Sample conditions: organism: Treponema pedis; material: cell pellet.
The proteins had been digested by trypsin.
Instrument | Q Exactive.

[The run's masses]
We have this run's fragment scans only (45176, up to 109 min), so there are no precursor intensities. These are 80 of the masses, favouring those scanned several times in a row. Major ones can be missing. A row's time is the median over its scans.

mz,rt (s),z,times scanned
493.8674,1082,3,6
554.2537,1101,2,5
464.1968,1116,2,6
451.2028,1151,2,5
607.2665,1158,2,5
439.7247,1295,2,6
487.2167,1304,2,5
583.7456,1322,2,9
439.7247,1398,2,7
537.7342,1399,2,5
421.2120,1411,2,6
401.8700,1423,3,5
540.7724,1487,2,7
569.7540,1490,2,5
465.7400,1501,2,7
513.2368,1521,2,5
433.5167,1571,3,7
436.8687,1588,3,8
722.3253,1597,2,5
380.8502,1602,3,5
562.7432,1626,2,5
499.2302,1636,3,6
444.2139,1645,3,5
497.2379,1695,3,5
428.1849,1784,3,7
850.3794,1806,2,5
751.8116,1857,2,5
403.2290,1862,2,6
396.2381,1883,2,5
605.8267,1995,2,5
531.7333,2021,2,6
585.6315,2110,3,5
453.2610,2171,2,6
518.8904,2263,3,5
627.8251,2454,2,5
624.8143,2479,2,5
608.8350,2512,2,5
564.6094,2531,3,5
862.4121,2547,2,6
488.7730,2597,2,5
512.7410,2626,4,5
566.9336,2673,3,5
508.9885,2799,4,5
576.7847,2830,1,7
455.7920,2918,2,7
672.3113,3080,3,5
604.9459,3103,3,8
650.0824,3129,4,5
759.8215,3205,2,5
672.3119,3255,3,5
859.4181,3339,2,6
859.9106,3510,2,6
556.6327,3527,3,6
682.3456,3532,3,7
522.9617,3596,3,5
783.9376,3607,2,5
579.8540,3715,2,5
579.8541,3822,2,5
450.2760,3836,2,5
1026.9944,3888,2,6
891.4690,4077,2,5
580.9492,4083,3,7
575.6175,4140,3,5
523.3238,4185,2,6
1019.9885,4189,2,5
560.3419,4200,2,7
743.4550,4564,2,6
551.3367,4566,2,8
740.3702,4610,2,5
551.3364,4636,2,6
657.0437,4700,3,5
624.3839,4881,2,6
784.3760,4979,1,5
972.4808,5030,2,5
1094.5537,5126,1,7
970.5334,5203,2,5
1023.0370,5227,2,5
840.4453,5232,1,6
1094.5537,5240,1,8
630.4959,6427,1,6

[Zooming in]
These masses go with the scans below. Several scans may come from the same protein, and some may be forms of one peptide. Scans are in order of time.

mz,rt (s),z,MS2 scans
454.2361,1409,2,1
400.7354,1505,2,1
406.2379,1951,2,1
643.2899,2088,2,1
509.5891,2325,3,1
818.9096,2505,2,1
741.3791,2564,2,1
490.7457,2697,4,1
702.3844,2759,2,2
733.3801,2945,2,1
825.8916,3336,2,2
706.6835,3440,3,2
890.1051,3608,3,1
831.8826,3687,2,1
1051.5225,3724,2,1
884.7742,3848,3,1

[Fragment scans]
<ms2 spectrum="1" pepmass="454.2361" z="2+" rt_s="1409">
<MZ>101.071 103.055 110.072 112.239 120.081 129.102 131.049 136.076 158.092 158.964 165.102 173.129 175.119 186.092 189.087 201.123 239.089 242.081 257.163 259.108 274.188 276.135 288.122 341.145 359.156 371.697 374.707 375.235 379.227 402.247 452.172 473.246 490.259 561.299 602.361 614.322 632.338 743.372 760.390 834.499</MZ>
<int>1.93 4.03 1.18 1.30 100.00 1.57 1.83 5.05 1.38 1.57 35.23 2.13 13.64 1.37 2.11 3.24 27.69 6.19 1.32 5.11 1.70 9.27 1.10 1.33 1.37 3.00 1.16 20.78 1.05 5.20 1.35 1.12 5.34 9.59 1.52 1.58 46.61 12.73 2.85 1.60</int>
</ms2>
Peak annotations: {"175.119": "y1 +R", "274.188": "y2 +V", "375.235": "y3 +T", "490.259": "y4 +D", "561.299": "y5 +A", "632.338": "y6 +A", "760.390": "y7 +Q", "276.135": "b2 +FQ", "158.092": "y1-NH3", "257.163": "y2-NH3", "614.322": "y6-H2O", "743.372": "y7-NH3", "371.697": "y7-H2O^2+", "259.108": "b2-NH3", "173.129": "TV-CO internal", "201.123": "TV internal", "288.122": "ADT internal", "359.156": "AADT internal", "101.071": "immonium Q", "120.081": "immonium F"}
Sequence: FQAADTVR
Confidence in the match: 99%
From: DUF2764 family protein (TPE_1504, S6A8K7, Treponema pedis)

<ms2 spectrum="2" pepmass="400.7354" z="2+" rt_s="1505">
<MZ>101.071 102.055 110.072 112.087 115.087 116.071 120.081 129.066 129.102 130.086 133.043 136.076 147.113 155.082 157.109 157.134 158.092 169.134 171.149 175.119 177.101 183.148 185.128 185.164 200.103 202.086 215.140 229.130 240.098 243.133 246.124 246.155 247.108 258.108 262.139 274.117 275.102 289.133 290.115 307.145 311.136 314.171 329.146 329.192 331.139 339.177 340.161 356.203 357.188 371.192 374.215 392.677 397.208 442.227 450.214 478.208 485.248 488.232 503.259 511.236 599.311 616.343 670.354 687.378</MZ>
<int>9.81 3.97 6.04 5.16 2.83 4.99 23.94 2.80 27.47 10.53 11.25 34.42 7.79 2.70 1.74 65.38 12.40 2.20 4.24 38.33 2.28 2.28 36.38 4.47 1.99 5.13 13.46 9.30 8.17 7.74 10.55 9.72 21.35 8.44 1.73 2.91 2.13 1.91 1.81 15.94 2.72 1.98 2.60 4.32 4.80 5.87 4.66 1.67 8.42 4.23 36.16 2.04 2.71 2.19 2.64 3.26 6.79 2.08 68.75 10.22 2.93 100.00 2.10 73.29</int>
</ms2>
Peak annotations: {"175.119": "y1 +R", "246.155": "y2 +A", "374.215": "y3 +Q", "503.259": "y4 +E", "616.343": "y5 +L", "687.378": "y6 +A", "185.128": "b2 +LA", "157.109": "y1-H2O", "158.092": "y1-NH3", "229.130": "y2-NH3", "356.203": "y3-H2O", "357.188": "y3-NH3", "485.248": "y4-H2O", "599.311": "y5-NH3", "670.354": "y6-NH3", "157.134": "a2", "200.103": "QA internal", "215.140": "LE-CO internal", "240.098": "EQ-H2O internal", "243.133": "LE internal", "258.108": "EQ internal", "311.136": "EQA-H2O internal", "314.171": "ALE internal", "329.146": "EQA internal", "371.192": "LEQ internal", "442.227": "ALEQ internal", "101.071": "immonium Q", "102.055": "immonium E", "112.087": "immonium R-NH3"}
Sequence: LALEQAR
Confidence in the match: 99%
From: DUF2764 family protein (TPE_1504, S6A8K7, Treponema pedis)

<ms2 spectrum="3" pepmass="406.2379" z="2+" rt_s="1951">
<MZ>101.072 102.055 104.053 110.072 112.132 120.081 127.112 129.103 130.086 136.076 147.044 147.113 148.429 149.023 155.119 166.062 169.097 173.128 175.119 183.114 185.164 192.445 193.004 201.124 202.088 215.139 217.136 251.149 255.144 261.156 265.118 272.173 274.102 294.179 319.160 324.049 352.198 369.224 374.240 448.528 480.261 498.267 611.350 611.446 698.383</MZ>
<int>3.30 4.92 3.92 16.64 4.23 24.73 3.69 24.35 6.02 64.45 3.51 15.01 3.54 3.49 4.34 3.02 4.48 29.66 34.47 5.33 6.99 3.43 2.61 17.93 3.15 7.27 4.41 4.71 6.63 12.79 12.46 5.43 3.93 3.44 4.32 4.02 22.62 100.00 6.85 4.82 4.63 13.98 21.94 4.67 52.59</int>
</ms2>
Peak annotations: {"175.119": "y1 +R", "272.173": "y2 +P", "369.224": "y3 +P", "498.267": "y4 +E", "611.350": "y5 +L", "698.383": "y6 +S", "201.124": "b2 +LS", "255.144": "y2-NH3", "352.198": "y3-NH3", "480.261": "y4-H2O", "183.114": "b2-H2O", "173.128": "a2", "102.055": "immonium E"}
Sequence: LSLEPPR
Confidence in the match: 99%
From: DUF2764 family protein (TPE_1504, S6A8K7, Treponema pedis)

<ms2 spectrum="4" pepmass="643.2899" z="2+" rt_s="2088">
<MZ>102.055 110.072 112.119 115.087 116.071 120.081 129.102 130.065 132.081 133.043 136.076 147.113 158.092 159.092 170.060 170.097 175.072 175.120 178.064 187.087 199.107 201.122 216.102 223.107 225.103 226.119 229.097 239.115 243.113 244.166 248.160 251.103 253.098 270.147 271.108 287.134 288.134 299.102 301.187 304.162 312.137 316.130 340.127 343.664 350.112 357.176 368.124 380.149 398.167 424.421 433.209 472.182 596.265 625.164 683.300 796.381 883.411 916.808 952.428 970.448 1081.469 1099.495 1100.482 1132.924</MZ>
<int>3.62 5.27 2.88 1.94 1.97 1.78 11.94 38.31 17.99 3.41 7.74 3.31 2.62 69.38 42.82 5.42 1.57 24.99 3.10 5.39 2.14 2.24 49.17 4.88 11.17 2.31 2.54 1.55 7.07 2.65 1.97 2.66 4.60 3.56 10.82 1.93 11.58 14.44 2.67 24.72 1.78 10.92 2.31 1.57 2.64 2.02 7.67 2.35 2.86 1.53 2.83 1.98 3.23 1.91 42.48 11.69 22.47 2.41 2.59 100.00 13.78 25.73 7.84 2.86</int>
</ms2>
Peak annotations: {"175.120": "y1 +R", "304.162": "y2 +E", "433.209": "y3 +E", "596.265": "y4 +Y", "683.300": "y5 +S", "796.381": "y6 +I", "883.411": "y7 +S", "970.448": "y8 +S", "1099.495": "y9 +E", "316.130": "b2 +WE", "158.092": "y1-NH3", "287.134": "y2-NH3", "952.428": "y8-H2O", "1081.469": "y9-H2O", "472.182": "b4-H2O", "288.134": "a2", "175.072": "SS internal", "201.122": "SI internal", "223.107": "SY-CO internal", "251.103": "SY internal", "102.055": "immonium E", "136.076": "immonium Y", "159.092": "immonium W"}
Sequence: WESSISYEER
Confidence in the match: 99%
From: DUF2764 family protein (TPE_1504, S6A8K7, Treponema pedis)

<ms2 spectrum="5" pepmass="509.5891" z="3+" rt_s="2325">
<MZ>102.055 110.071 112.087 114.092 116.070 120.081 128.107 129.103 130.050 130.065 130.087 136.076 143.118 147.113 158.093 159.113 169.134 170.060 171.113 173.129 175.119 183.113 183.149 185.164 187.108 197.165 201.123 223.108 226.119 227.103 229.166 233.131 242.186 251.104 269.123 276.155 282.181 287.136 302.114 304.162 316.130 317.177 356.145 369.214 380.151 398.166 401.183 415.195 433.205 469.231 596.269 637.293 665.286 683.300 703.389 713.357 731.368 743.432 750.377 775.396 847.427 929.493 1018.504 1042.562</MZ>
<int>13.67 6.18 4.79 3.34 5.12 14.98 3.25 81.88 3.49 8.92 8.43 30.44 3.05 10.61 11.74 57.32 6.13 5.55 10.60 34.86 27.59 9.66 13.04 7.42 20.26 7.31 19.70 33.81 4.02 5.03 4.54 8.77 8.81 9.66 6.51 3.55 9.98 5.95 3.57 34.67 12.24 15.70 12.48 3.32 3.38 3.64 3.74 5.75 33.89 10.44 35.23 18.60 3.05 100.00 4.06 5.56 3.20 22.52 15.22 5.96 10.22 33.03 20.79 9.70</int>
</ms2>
Relative to scan 4, the neutral mass is about 241.18 Da heavier. Shared peaks include scan 4's y1, y2, y3, y4 and y5.
Peak annotations: {"175.119": "y1 +R", "304.162": "y2 +E", "433.205": "y3 +E", "596.269": "y4 +Y", "683.300": "y5 +S", "242.186": "b2 +LK", "731.368": "b6", "158.093": "y1-NH3", "287.136": "y2-NH3", "415.195": "y3-H2O", "665.286": "y5-H2O", "713.357": "b6-H2O", "102.055": "immonium E", "112.087": "immonium R-NH3", "136.076": "immonium Y"}
Sequence: LKWESSISYEER
Confidence in the match: 98%
From: DUF2764 family protein (TPE_1504, S6A8K7, Treponema pedis)

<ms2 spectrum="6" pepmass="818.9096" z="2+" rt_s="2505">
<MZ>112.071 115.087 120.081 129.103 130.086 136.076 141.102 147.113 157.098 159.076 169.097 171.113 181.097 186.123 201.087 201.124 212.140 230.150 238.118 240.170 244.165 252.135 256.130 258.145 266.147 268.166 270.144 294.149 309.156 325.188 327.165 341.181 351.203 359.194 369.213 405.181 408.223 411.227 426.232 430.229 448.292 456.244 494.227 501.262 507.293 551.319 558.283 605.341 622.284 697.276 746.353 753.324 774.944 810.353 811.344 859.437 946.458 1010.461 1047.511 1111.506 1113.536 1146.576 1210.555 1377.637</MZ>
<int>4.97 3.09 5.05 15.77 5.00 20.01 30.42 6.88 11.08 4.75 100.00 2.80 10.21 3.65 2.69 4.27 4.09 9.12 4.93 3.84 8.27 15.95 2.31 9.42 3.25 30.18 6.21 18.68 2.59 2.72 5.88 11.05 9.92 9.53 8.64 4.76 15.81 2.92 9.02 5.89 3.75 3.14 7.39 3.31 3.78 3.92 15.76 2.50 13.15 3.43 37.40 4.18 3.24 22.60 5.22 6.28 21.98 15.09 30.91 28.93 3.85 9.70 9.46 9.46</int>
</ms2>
Peak annotations: nothing assigned
Sequence: unassigned
Some peaks fit a peptide that may have been co-isolated: VGTPAVTSLGM(ox)GAAEMK (2+), giving y1 147.113, b2 157.098, b3 258.145, b5 426.232, y7 753.324, y8 810.353, y10 1010.461, y11 1111.506

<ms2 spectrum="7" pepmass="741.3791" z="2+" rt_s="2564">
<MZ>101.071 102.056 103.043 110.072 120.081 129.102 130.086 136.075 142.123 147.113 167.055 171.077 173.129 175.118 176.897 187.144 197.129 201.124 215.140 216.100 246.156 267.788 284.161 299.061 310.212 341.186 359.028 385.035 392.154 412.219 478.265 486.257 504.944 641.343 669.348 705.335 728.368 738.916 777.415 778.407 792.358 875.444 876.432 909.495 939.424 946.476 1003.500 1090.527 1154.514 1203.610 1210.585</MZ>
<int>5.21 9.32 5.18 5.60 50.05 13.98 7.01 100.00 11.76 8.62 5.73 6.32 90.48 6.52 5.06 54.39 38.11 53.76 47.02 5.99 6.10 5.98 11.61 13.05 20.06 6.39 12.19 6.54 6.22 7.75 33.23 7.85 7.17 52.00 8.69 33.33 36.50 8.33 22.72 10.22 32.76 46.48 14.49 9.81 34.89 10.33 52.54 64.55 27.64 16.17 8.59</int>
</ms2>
Peak annotations: {"175.118": "y1 +R", "246.156": "y2 +A", "705.335": "y6", "792.358": "y7 +S", "939.424": "y8 +F", "1154.514": "y11 +SGA", "215.140": "b2 +LT", "777.415": "b8", "728.368": "y7-CH4SO", "946.476": "y9-CH4SO", "1090.527": "y11-CH4SO", "1203.610": "y12-CH4SO", "197.129": "b2-H2O", "310.212": "b3-H2O", "1003.500": "b10-H2O", "187.144": "a2", "101.071": "immonium Q", "120.081": "immonium F"}
Sequence: LTLSGAFSPM(ox)QSAR
Confidence in the match: 99%
From: DUF2764 family protein (TPE_1504, S6A8K7, Treponema pedis)

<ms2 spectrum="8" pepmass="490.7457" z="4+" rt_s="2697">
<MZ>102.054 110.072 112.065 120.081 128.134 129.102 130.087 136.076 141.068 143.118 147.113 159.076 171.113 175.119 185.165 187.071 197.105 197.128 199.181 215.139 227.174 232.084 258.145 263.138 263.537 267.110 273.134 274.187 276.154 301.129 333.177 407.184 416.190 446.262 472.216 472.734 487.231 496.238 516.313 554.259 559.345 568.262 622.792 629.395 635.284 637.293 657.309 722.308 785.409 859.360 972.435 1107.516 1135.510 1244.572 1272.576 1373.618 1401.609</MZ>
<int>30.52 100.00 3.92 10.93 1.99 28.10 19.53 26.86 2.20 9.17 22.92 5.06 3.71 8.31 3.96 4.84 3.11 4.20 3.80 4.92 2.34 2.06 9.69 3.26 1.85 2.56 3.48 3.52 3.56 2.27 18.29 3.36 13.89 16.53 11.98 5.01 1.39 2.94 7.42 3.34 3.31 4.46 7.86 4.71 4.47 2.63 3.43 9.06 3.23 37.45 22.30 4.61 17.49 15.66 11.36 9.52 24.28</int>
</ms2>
Peak annotations: {"147.113": "y1 +K", "276.154": "y2 +E", "333.177": "y3 +G", "446.262": "y4 +L", "559.345": "y5 +I", "472.216": "b4", "635.284": "b5 +Y", "722.308": "b6 +S", "859.360": "b7 +H", "972.435": "b8 +L", "1135.510": "b9 +Y", "568.262": "b9^2+", "1272.576": "b10 +H", "1401.609": "b11 +E", "129.102": "y1-H2O", "130.087": "y1-NH3", "258.145": "y2-H2O", "197.105": "b2-NH3", "1107.516": "a9", "1244.572": "a10", "1373.618": "a11", "143.118": "LG-CO internal", "159.076": "GE-CO internal", "171.113": "LG internal", "187.071": "GE internal", "199.181": "IL-CO internal", "227.174": "IL internal", "267.110": "HE internal", "273.134": "YH-CO internal", "301.129": "YH internal", "102.054": "immonium E", "110.072": "immonium H", "136.076": "immonium Y"}
Sequence: GREEYSHLYHEILGEK
Confidence in the match: 99%
From: DUF2764 family protein (TPE_1504, S6A8K7, Treponema pedis)

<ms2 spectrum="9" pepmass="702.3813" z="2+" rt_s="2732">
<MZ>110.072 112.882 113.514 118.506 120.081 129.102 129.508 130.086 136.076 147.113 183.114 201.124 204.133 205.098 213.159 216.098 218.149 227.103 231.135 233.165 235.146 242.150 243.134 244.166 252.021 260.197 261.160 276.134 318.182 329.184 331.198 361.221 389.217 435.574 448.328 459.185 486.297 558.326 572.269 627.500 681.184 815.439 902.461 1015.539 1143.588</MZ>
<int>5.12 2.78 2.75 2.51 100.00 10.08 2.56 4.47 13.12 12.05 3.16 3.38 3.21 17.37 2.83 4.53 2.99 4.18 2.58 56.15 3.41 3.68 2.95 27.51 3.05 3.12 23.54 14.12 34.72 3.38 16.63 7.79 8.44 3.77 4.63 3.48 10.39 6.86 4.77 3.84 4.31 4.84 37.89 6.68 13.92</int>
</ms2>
Peak annotations: {"147.113": "y1 +K", "244.166": "y2 +P", "331.198": "y3 +S", "558.326": "y5 +NL", "902.461": "y8 +SQE", "1015.539": "y9 +I", "261.160": "b2 +LF", "318.182": "b3 +G", "389.217": "b4 +A", "129.102": "y1-H2O", "130.086": "y1-NH3", "233.165": "a2", "361.221": "a4", "183.114": "IS-H2O internal", "201.124": "IS internal", "205.098": "FG internal", "216.098": "SQ internal", "242.150": "GAI internal", "276.134": "FGA internal", "329.184": "ISQ internal", "459.185": "SQEN internal", "120.081": "immonium F"}
Sequence: LFGAISQENLSPK
Confidence in the match: 99%
From: Amino acid permease (TPE_2675, S5ZR41, Treponema pedis)

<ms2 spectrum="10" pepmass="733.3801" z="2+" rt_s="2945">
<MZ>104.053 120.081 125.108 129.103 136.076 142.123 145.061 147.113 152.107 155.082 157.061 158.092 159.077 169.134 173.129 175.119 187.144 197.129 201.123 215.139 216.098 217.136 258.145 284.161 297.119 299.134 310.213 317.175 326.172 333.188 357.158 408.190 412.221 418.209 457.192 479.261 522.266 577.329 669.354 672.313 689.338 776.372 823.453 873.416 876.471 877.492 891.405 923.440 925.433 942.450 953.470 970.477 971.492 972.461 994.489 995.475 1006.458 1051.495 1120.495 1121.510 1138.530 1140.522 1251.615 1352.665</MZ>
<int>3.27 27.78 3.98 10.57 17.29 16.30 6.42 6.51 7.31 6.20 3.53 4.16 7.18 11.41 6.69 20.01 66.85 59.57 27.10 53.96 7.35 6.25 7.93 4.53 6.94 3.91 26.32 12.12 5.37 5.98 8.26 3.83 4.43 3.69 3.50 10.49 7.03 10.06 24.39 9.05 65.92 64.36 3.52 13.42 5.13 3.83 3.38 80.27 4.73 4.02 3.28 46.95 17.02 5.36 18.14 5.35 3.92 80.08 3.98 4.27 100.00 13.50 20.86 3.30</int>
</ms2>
Compared with scan 7, this peptide measures about 16.00 Da lighter. Shared peaks include scan 7's b2 and y1. Moved by the same mass: scan 7's y6 to 689.338, y7 to 776.372, y8 to 923.440, y11 to 1138.530.
Peak annotations: {"175.119": "y1 +R", "333.188": "y3 +SA", "689.338": "y6 +PMQ", "776.372": "y7 +S", "923.440": "y8 +F", "1051.495": "y10 +GA", "1138.530": "y11 +S", "1251.615": "y12 +L", "1352.665": "y13 +T", "215.139": "b2 +LT", "158.092": "y1-NH3", "672.313": "y6-NH3", "1121.510": "y11-NH3", "197.129": "b2-H2O", "310.213": "b3-H2O", "187.144": "a2", "145.061": "SG internal", "159.077": "SA internal", "173.129": "LS-CO internal", "201.123": "LS internal", "216.098": "QS internal", "258.145": "LSG internal", "357.158": "PMQ internal", "104.053": "immonium M", "120.081": "immonium F"}
Sequence: LTLSGAFSPMQSAR
Confidence in the match: 99%
From: DUF2764 family protein (TPE_1504, S6A8K7, Treponema pedis)

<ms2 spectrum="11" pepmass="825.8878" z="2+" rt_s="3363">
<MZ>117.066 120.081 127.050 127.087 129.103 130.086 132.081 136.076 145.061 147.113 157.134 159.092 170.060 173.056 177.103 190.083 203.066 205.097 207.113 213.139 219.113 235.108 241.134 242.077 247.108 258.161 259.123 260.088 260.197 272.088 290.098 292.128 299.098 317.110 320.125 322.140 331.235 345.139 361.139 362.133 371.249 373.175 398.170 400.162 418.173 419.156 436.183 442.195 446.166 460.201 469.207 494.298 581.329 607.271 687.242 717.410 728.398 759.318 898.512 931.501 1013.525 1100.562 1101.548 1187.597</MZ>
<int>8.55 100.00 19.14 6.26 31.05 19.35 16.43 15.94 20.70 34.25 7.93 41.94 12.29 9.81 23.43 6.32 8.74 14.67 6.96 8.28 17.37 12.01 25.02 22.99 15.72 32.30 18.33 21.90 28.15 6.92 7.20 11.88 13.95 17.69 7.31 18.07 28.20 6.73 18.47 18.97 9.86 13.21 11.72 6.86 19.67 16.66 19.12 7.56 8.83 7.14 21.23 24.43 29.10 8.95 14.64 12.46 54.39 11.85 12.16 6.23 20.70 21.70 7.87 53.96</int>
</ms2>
Peak annotations: {"147.113": "y1 +K", "260.197": "y2 +I", "331.235": "y3 +A", "494.298": "y4 +Y", "581.329": "y5 +S", "728.398": "y6 +F", "898.512": "y8 +AV", "1013.525": "y9 +D", "1100.562": "y10 +S", "1187.597": "y11 +S", "145.061": "b2 +GS", "260.088": "b3 +D", "317.110": "b4 +G", "129.103": "y1-H2O", "130.086": "y1-NH3", "127.050": "b2-H2O", "242.077": "b3-H2O", "299.098": "b4-H2O", "446.166": "b5-H2O", "117.066": "a2", "173.056": "DG internal", "177.103": "GF-CO internal", "203.066": "SD internal", "205.097": "GF internal", "207.113": "FS-CO internal", "235.108": "FS internal", "272.088": "SSD-H2O internal", "290.098": "SSD internal", "292.128": "GFS internal", "320.125": "DGF internal", "322.140": "FSS internal", "373.175": "SDAV internal", "398.170": "FSY internal", "469.207": "FSYA internal", "120.081": "immonium F", "136.076": "immonium Y"}
Sequence: GSDGFSSDAVFSYAIK
Confidence in the match: 99%
From: DUF2764 family protein (TPE_1504, S6A8K7, Treponema pedis)

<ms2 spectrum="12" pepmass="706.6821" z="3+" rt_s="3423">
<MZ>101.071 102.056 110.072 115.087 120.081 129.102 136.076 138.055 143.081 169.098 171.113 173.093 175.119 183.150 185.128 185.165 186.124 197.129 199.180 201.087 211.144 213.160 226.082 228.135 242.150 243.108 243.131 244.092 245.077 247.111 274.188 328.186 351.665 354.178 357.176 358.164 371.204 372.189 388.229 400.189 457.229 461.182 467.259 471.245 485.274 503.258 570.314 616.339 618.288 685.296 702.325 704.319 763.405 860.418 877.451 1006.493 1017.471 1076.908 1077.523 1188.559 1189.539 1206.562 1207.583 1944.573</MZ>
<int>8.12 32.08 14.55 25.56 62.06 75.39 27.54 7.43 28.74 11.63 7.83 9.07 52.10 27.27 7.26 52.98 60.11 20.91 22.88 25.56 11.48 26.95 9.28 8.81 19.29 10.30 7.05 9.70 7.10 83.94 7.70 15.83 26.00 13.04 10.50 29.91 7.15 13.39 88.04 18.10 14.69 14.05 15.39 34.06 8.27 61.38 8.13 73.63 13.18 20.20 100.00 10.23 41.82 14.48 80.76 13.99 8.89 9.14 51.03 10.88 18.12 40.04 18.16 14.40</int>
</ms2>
Peak annotations: {"175.119": "y1 +R", "274.188": "y2 +V", "388.229": "y3 +N", "503.258": "y4 +D", "616.339": "y5 +L", "763.405": "y6 +F", "877.451": "y7 +N", "1006.493": "y8 +E", "1077.523": "y9 +A", "1206.562": "y10 +E", "143.081": "b2 +AA", "242.150": "b3 +V", "702.325": "b7", "371.204": "y3-NH3", "243.131": "y4-H2O^2+", "860.418": "y7-NH3", "1188.559": "y10-H2O", "1189.539": "y10-NH3", "685.296": "b7-NH3", "115.087": "a2", "171.113": "AV internal", "173.093": "EA-CO internal", "183.150": "PL-CO internal", "201.087": "EA internal", "211.144": "PL internal", "226.082": "EN-H2O internal", "243.108": "QN internal", "244.092": "EN internal", "461.182": "AM(ox)QN internal", "101.071": "immonium Q", "102.056": "immonium E", "120.081": "immonium F"}
Sequence: AAVAM(ox)QNPLEAENFLDNVR
Confidence in the match: 99%
From: DUF2764 family protein (TPE_1504, S6A8K7, Treponema pedis)

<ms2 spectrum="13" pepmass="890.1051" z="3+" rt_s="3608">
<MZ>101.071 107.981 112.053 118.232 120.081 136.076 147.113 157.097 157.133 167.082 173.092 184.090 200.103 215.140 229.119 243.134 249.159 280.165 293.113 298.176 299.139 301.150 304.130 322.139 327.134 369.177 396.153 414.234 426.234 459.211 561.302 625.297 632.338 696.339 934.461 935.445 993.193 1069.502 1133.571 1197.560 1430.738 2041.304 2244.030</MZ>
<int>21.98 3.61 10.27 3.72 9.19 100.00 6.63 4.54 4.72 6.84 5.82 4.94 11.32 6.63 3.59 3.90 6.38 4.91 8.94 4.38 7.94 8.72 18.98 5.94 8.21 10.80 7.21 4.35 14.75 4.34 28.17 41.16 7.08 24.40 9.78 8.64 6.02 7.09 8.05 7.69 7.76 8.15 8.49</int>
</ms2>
Peak annotations: {"147.113": "y1 +K", "625.297": "y5", "696.339": "y6 +A", "1069.502": "y10", "1197.560": "y11 +Q", "322.139": "b3 +ASY", "561.302": "y5-CH4SO", "632.338": "y6-CH4SO", "934.461": "y9-CH4SO", "304.130": "b3-H2O", "173.092": "TA internal", "200.103": "AQ internal", "215.140": "LT internal", "280.165": "LPS-H2O internal", "298.176": "LPS internal", "299.139": "YY-CO internal", "301.150": "TAQ internal", "327.134": "YY internal", "414.234": "LTAQ internal", "426.234": "QLPS internal", "101.071": "immonium Q", "120.081": "immonium F", "136.076": "immonium Y"}
Sequence: ASYYYLTAQLPSIQASSQAPM(ox)SFK
Confidence in the match: 90%
From: DUF2764 family protein (TPE_1504, S6A8K7, Treponema pedis)

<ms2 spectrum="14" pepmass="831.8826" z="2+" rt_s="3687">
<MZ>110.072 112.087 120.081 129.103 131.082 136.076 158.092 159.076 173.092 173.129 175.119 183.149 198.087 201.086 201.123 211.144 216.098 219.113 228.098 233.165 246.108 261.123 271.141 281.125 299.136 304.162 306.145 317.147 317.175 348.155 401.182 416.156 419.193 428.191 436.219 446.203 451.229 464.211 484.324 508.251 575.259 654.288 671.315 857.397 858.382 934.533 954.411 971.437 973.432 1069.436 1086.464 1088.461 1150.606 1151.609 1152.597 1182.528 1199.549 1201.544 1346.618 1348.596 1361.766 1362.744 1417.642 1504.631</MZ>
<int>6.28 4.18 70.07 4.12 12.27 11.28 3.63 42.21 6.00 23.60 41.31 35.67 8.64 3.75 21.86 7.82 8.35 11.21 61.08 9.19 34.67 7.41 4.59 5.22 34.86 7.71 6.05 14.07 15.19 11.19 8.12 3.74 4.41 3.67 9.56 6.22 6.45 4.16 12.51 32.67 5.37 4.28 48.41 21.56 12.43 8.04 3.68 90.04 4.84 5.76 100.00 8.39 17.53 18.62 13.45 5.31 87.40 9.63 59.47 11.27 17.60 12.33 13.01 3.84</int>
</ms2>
Peak annotations: {"175.119": "y1 +R", "304.162": "y2 +E", "451.229": "y3 +F", "508.251": "y4 +G", "671.315": "y5 +Y", "857.397": "y6 +W", "971.437": "y7 +N", "1086.464": "y8 +D", "1199.549": "y9 +L", "1346.618": "y10 +F", "1417.642": "y11 +A", "159.076": "b2 +TG", "246.108": "b3 +S", "317.147": "b4 +A", "464.211": "b5 +F", "158.092": "y1-NH3", "654.288": "y5-NH3", "954.411": "y7-NH3", "1069.436": "y8-NH3", "1182.528": "y9-NH3", "228.098": "b3-H2O", "299.136": "b4-H2O", "446.203": "b5-H2O", "131.082": "a2", "436.219": "a5", "198.087": "GSA-H2O internal", "216.098": "GSA internal", "219.113": "AF internal", "306.145": "SAF internal", "416.156": "DNW internal", "112.087": "immonium R-NH3", "120.081": "immonium F", "136.076": "immonium Y"}
Sequence: TGSAFLDNWYGFER
Confidence in the match: 99%
From: DUF2764 family protein (TPE_1504, S6A8K7, Treponema pedis)

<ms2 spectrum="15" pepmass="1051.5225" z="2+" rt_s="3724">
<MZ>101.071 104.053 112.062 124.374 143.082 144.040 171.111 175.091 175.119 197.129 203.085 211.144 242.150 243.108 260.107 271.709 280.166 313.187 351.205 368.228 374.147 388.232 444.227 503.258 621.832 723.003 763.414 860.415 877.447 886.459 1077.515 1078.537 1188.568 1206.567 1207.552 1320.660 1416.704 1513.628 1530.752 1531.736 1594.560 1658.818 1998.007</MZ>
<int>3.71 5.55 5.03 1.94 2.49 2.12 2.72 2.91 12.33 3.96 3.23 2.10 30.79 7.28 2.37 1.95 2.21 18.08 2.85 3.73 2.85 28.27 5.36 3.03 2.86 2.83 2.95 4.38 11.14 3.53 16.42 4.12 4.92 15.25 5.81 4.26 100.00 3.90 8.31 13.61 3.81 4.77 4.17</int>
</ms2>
Compared with scan 12, the neutral mass is about 15.99 Da lighter. Shared peaks include scan 12's b2, b3, y1, y3, y4, y6, y7 and y10.
Peak annotations: {"175.119": "y1 +R", "388.232": "y3 +NV", "503.258": "y4 +D", "763.414": "y6 +FL", "877.447": "y7 +N", "1206.567": "y10 +EAE", "1416.704": "y12 +PL", "1530.752": "y13 +N", "1658.818": "y14 +Q", "143.082": "b2 +AA", "242.150": "b3 +V", "313.187": "b4 +A", "444.227": "b5 +M", "860.415": "y7-NH3", "1188.568": "y10-H2O", "1078.537": "b11-H2O", "171.111": "AV internal", "175.091": "AM-CO internal", "203.085": "AM internal", "211.144": "PL internal", "243.108": "QN internal", "260.107": "MQ internal", "374.147": "MQN internal", "101.071": "immonium Q", "104.053": "immonium M"}
Sequence: AAVAMQNPLEAENFLDNVR
Confidence in the match: 99%
From: DUF2764 family protein (TPE_1504, S6A8K7, Treponema pedis)

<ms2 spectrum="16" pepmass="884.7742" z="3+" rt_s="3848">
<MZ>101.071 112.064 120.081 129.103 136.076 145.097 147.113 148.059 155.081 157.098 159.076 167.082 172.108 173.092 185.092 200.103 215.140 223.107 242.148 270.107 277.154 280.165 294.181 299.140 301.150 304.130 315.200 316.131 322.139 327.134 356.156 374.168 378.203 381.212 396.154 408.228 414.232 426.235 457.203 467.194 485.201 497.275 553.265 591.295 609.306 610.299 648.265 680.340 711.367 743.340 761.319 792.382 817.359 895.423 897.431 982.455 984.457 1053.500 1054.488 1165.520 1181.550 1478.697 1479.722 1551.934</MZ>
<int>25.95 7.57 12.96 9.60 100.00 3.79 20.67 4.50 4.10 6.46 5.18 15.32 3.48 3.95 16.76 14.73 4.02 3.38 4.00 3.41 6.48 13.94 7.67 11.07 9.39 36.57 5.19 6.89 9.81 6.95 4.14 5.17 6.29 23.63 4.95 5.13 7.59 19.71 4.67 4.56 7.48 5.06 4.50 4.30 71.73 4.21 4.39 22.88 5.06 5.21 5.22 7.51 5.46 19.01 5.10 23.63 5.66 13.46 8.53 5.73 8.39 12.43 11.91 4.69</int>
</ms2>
Against scan 13, this peptide measures about 15.99 Da lighter. Shared peaks include that scan's b3 and y1. Shifted by that mass: scan 13's y5 to 609.306, y6 to 680.340, y10 to 1053.500, y11 to 1181.550.
Peak annotations: {"147.113": "y1 +K", "294.181": "y2 +F", "381.212": "y3 +S", "609.306": "y5 +PM", "680.340": "y6 +A", "895.423": "y8 +SQ", "982.455": "y9 +S", "1053.500": "y10 +A", "1181.550": "y11 +Q", "159.076": "b2 +AS", "322.139": "b3 +Y", "485.201": "b4 +Y", "648.265": "b5 +Y", "129.103": "y1-H2O", "277.154": "y2-NH3", "304.130": "b3-H2O", "467.194": "b4-H2O", "743.340": "b6-H2O", "457.203": "a4", "145.097": "TA-CO internal", "155.081": "TA-H2O internal", "157.098": "PS-CO internal", "167.082": "PS-H2O internal", "172.108": "AQ-CO internal", "173.092": "TA internal", "185.092": "PS internal", "200.103": "AQ internal", "215.140": "LT internal", "242.148": "QL internal", "299.140": "YY-CO internal", "301.150": "TAQ internal", "316.131": "PMS internal", "327.134": "YY internal", "374.168": "QASS internal", "378.203": "YLT internal", "414.232": "LTAQ internal", "426.235": "QLPS internal", "101.071": "immonium Q", "120.081": "immonium F", "136.076": "immonium Y"}
Sequence: ASYYYLTAQLPSIQASSQAPMSFK
Confidence in the match: 99%
From: DUF2764 family protein (TPE_1504, S6A8K7, Treponema pedis)

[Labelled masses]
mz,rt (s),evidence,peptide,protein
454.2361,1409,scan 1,FQAADTVR,DUF2764 family protein (S6A8K7)
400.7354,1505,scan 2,LALEQAR,DUF2764 family protein (S6A8K7)
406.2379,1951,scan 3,LSLEPPR,DUF2764 family protein (S6A8K7)
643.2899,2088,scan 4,WESSISYEER,DUF2764 family protein (S6A8K7)
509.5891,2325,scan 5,LKWESSISYEER,DUF2764 family protein (S6A8K7)
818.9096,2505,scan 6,unknown,-
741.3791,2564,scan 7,LTLSGAFSPM(ox)QSAR,DUF2764 family protein (S6A8K7)
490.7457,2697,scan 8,GREEYSHLYHEILGEK,DUF2764 family protein (S6A8K7)
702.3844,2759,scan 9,LFGAISQENLSPK,Amino acid permease (S5ZR41)
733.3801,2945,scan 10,LTLSGAFSPMQSAR,DUF2764 family protein (S6A8K7)
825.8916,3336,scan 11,GSDGFSSDAVFSYAIK,DUF2764 family protein (S6A8K7)
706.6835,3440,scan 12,AAVAM(ox)QNPLEAENFLDNVR,DUF2764 family protein (S6A8K7)
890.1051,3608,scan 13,ASYYYLTAQLPSIQASSQAPM(ox)SFK,DUF2764 family protein (S6A8K7)
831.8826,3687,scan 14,TGSAFLDNWYGFER,DUF2764 family protein (S6A8K7)
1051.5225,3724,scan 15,AAVAMQNPLEAENFLDNVR,DUF2764 family protein (S6A8K7)
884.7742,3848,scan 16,ASYYYLTAQLPSIQASSQAPMSFK,DUF2764 family protein (S6A8K7)

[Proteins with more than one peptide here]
- Scans 1, 2, 3, 4, 5, 7, 8, 10, 11, 12, 13, 14, 15 and 16: 11 peptides of DUF2764 family protein (TPE_1504, S6A8K7, Treponema pedis). These scans cover residues 2-25, 46-52, 57-70, 74-80, 84-152 and 167-182 of its 184 residues.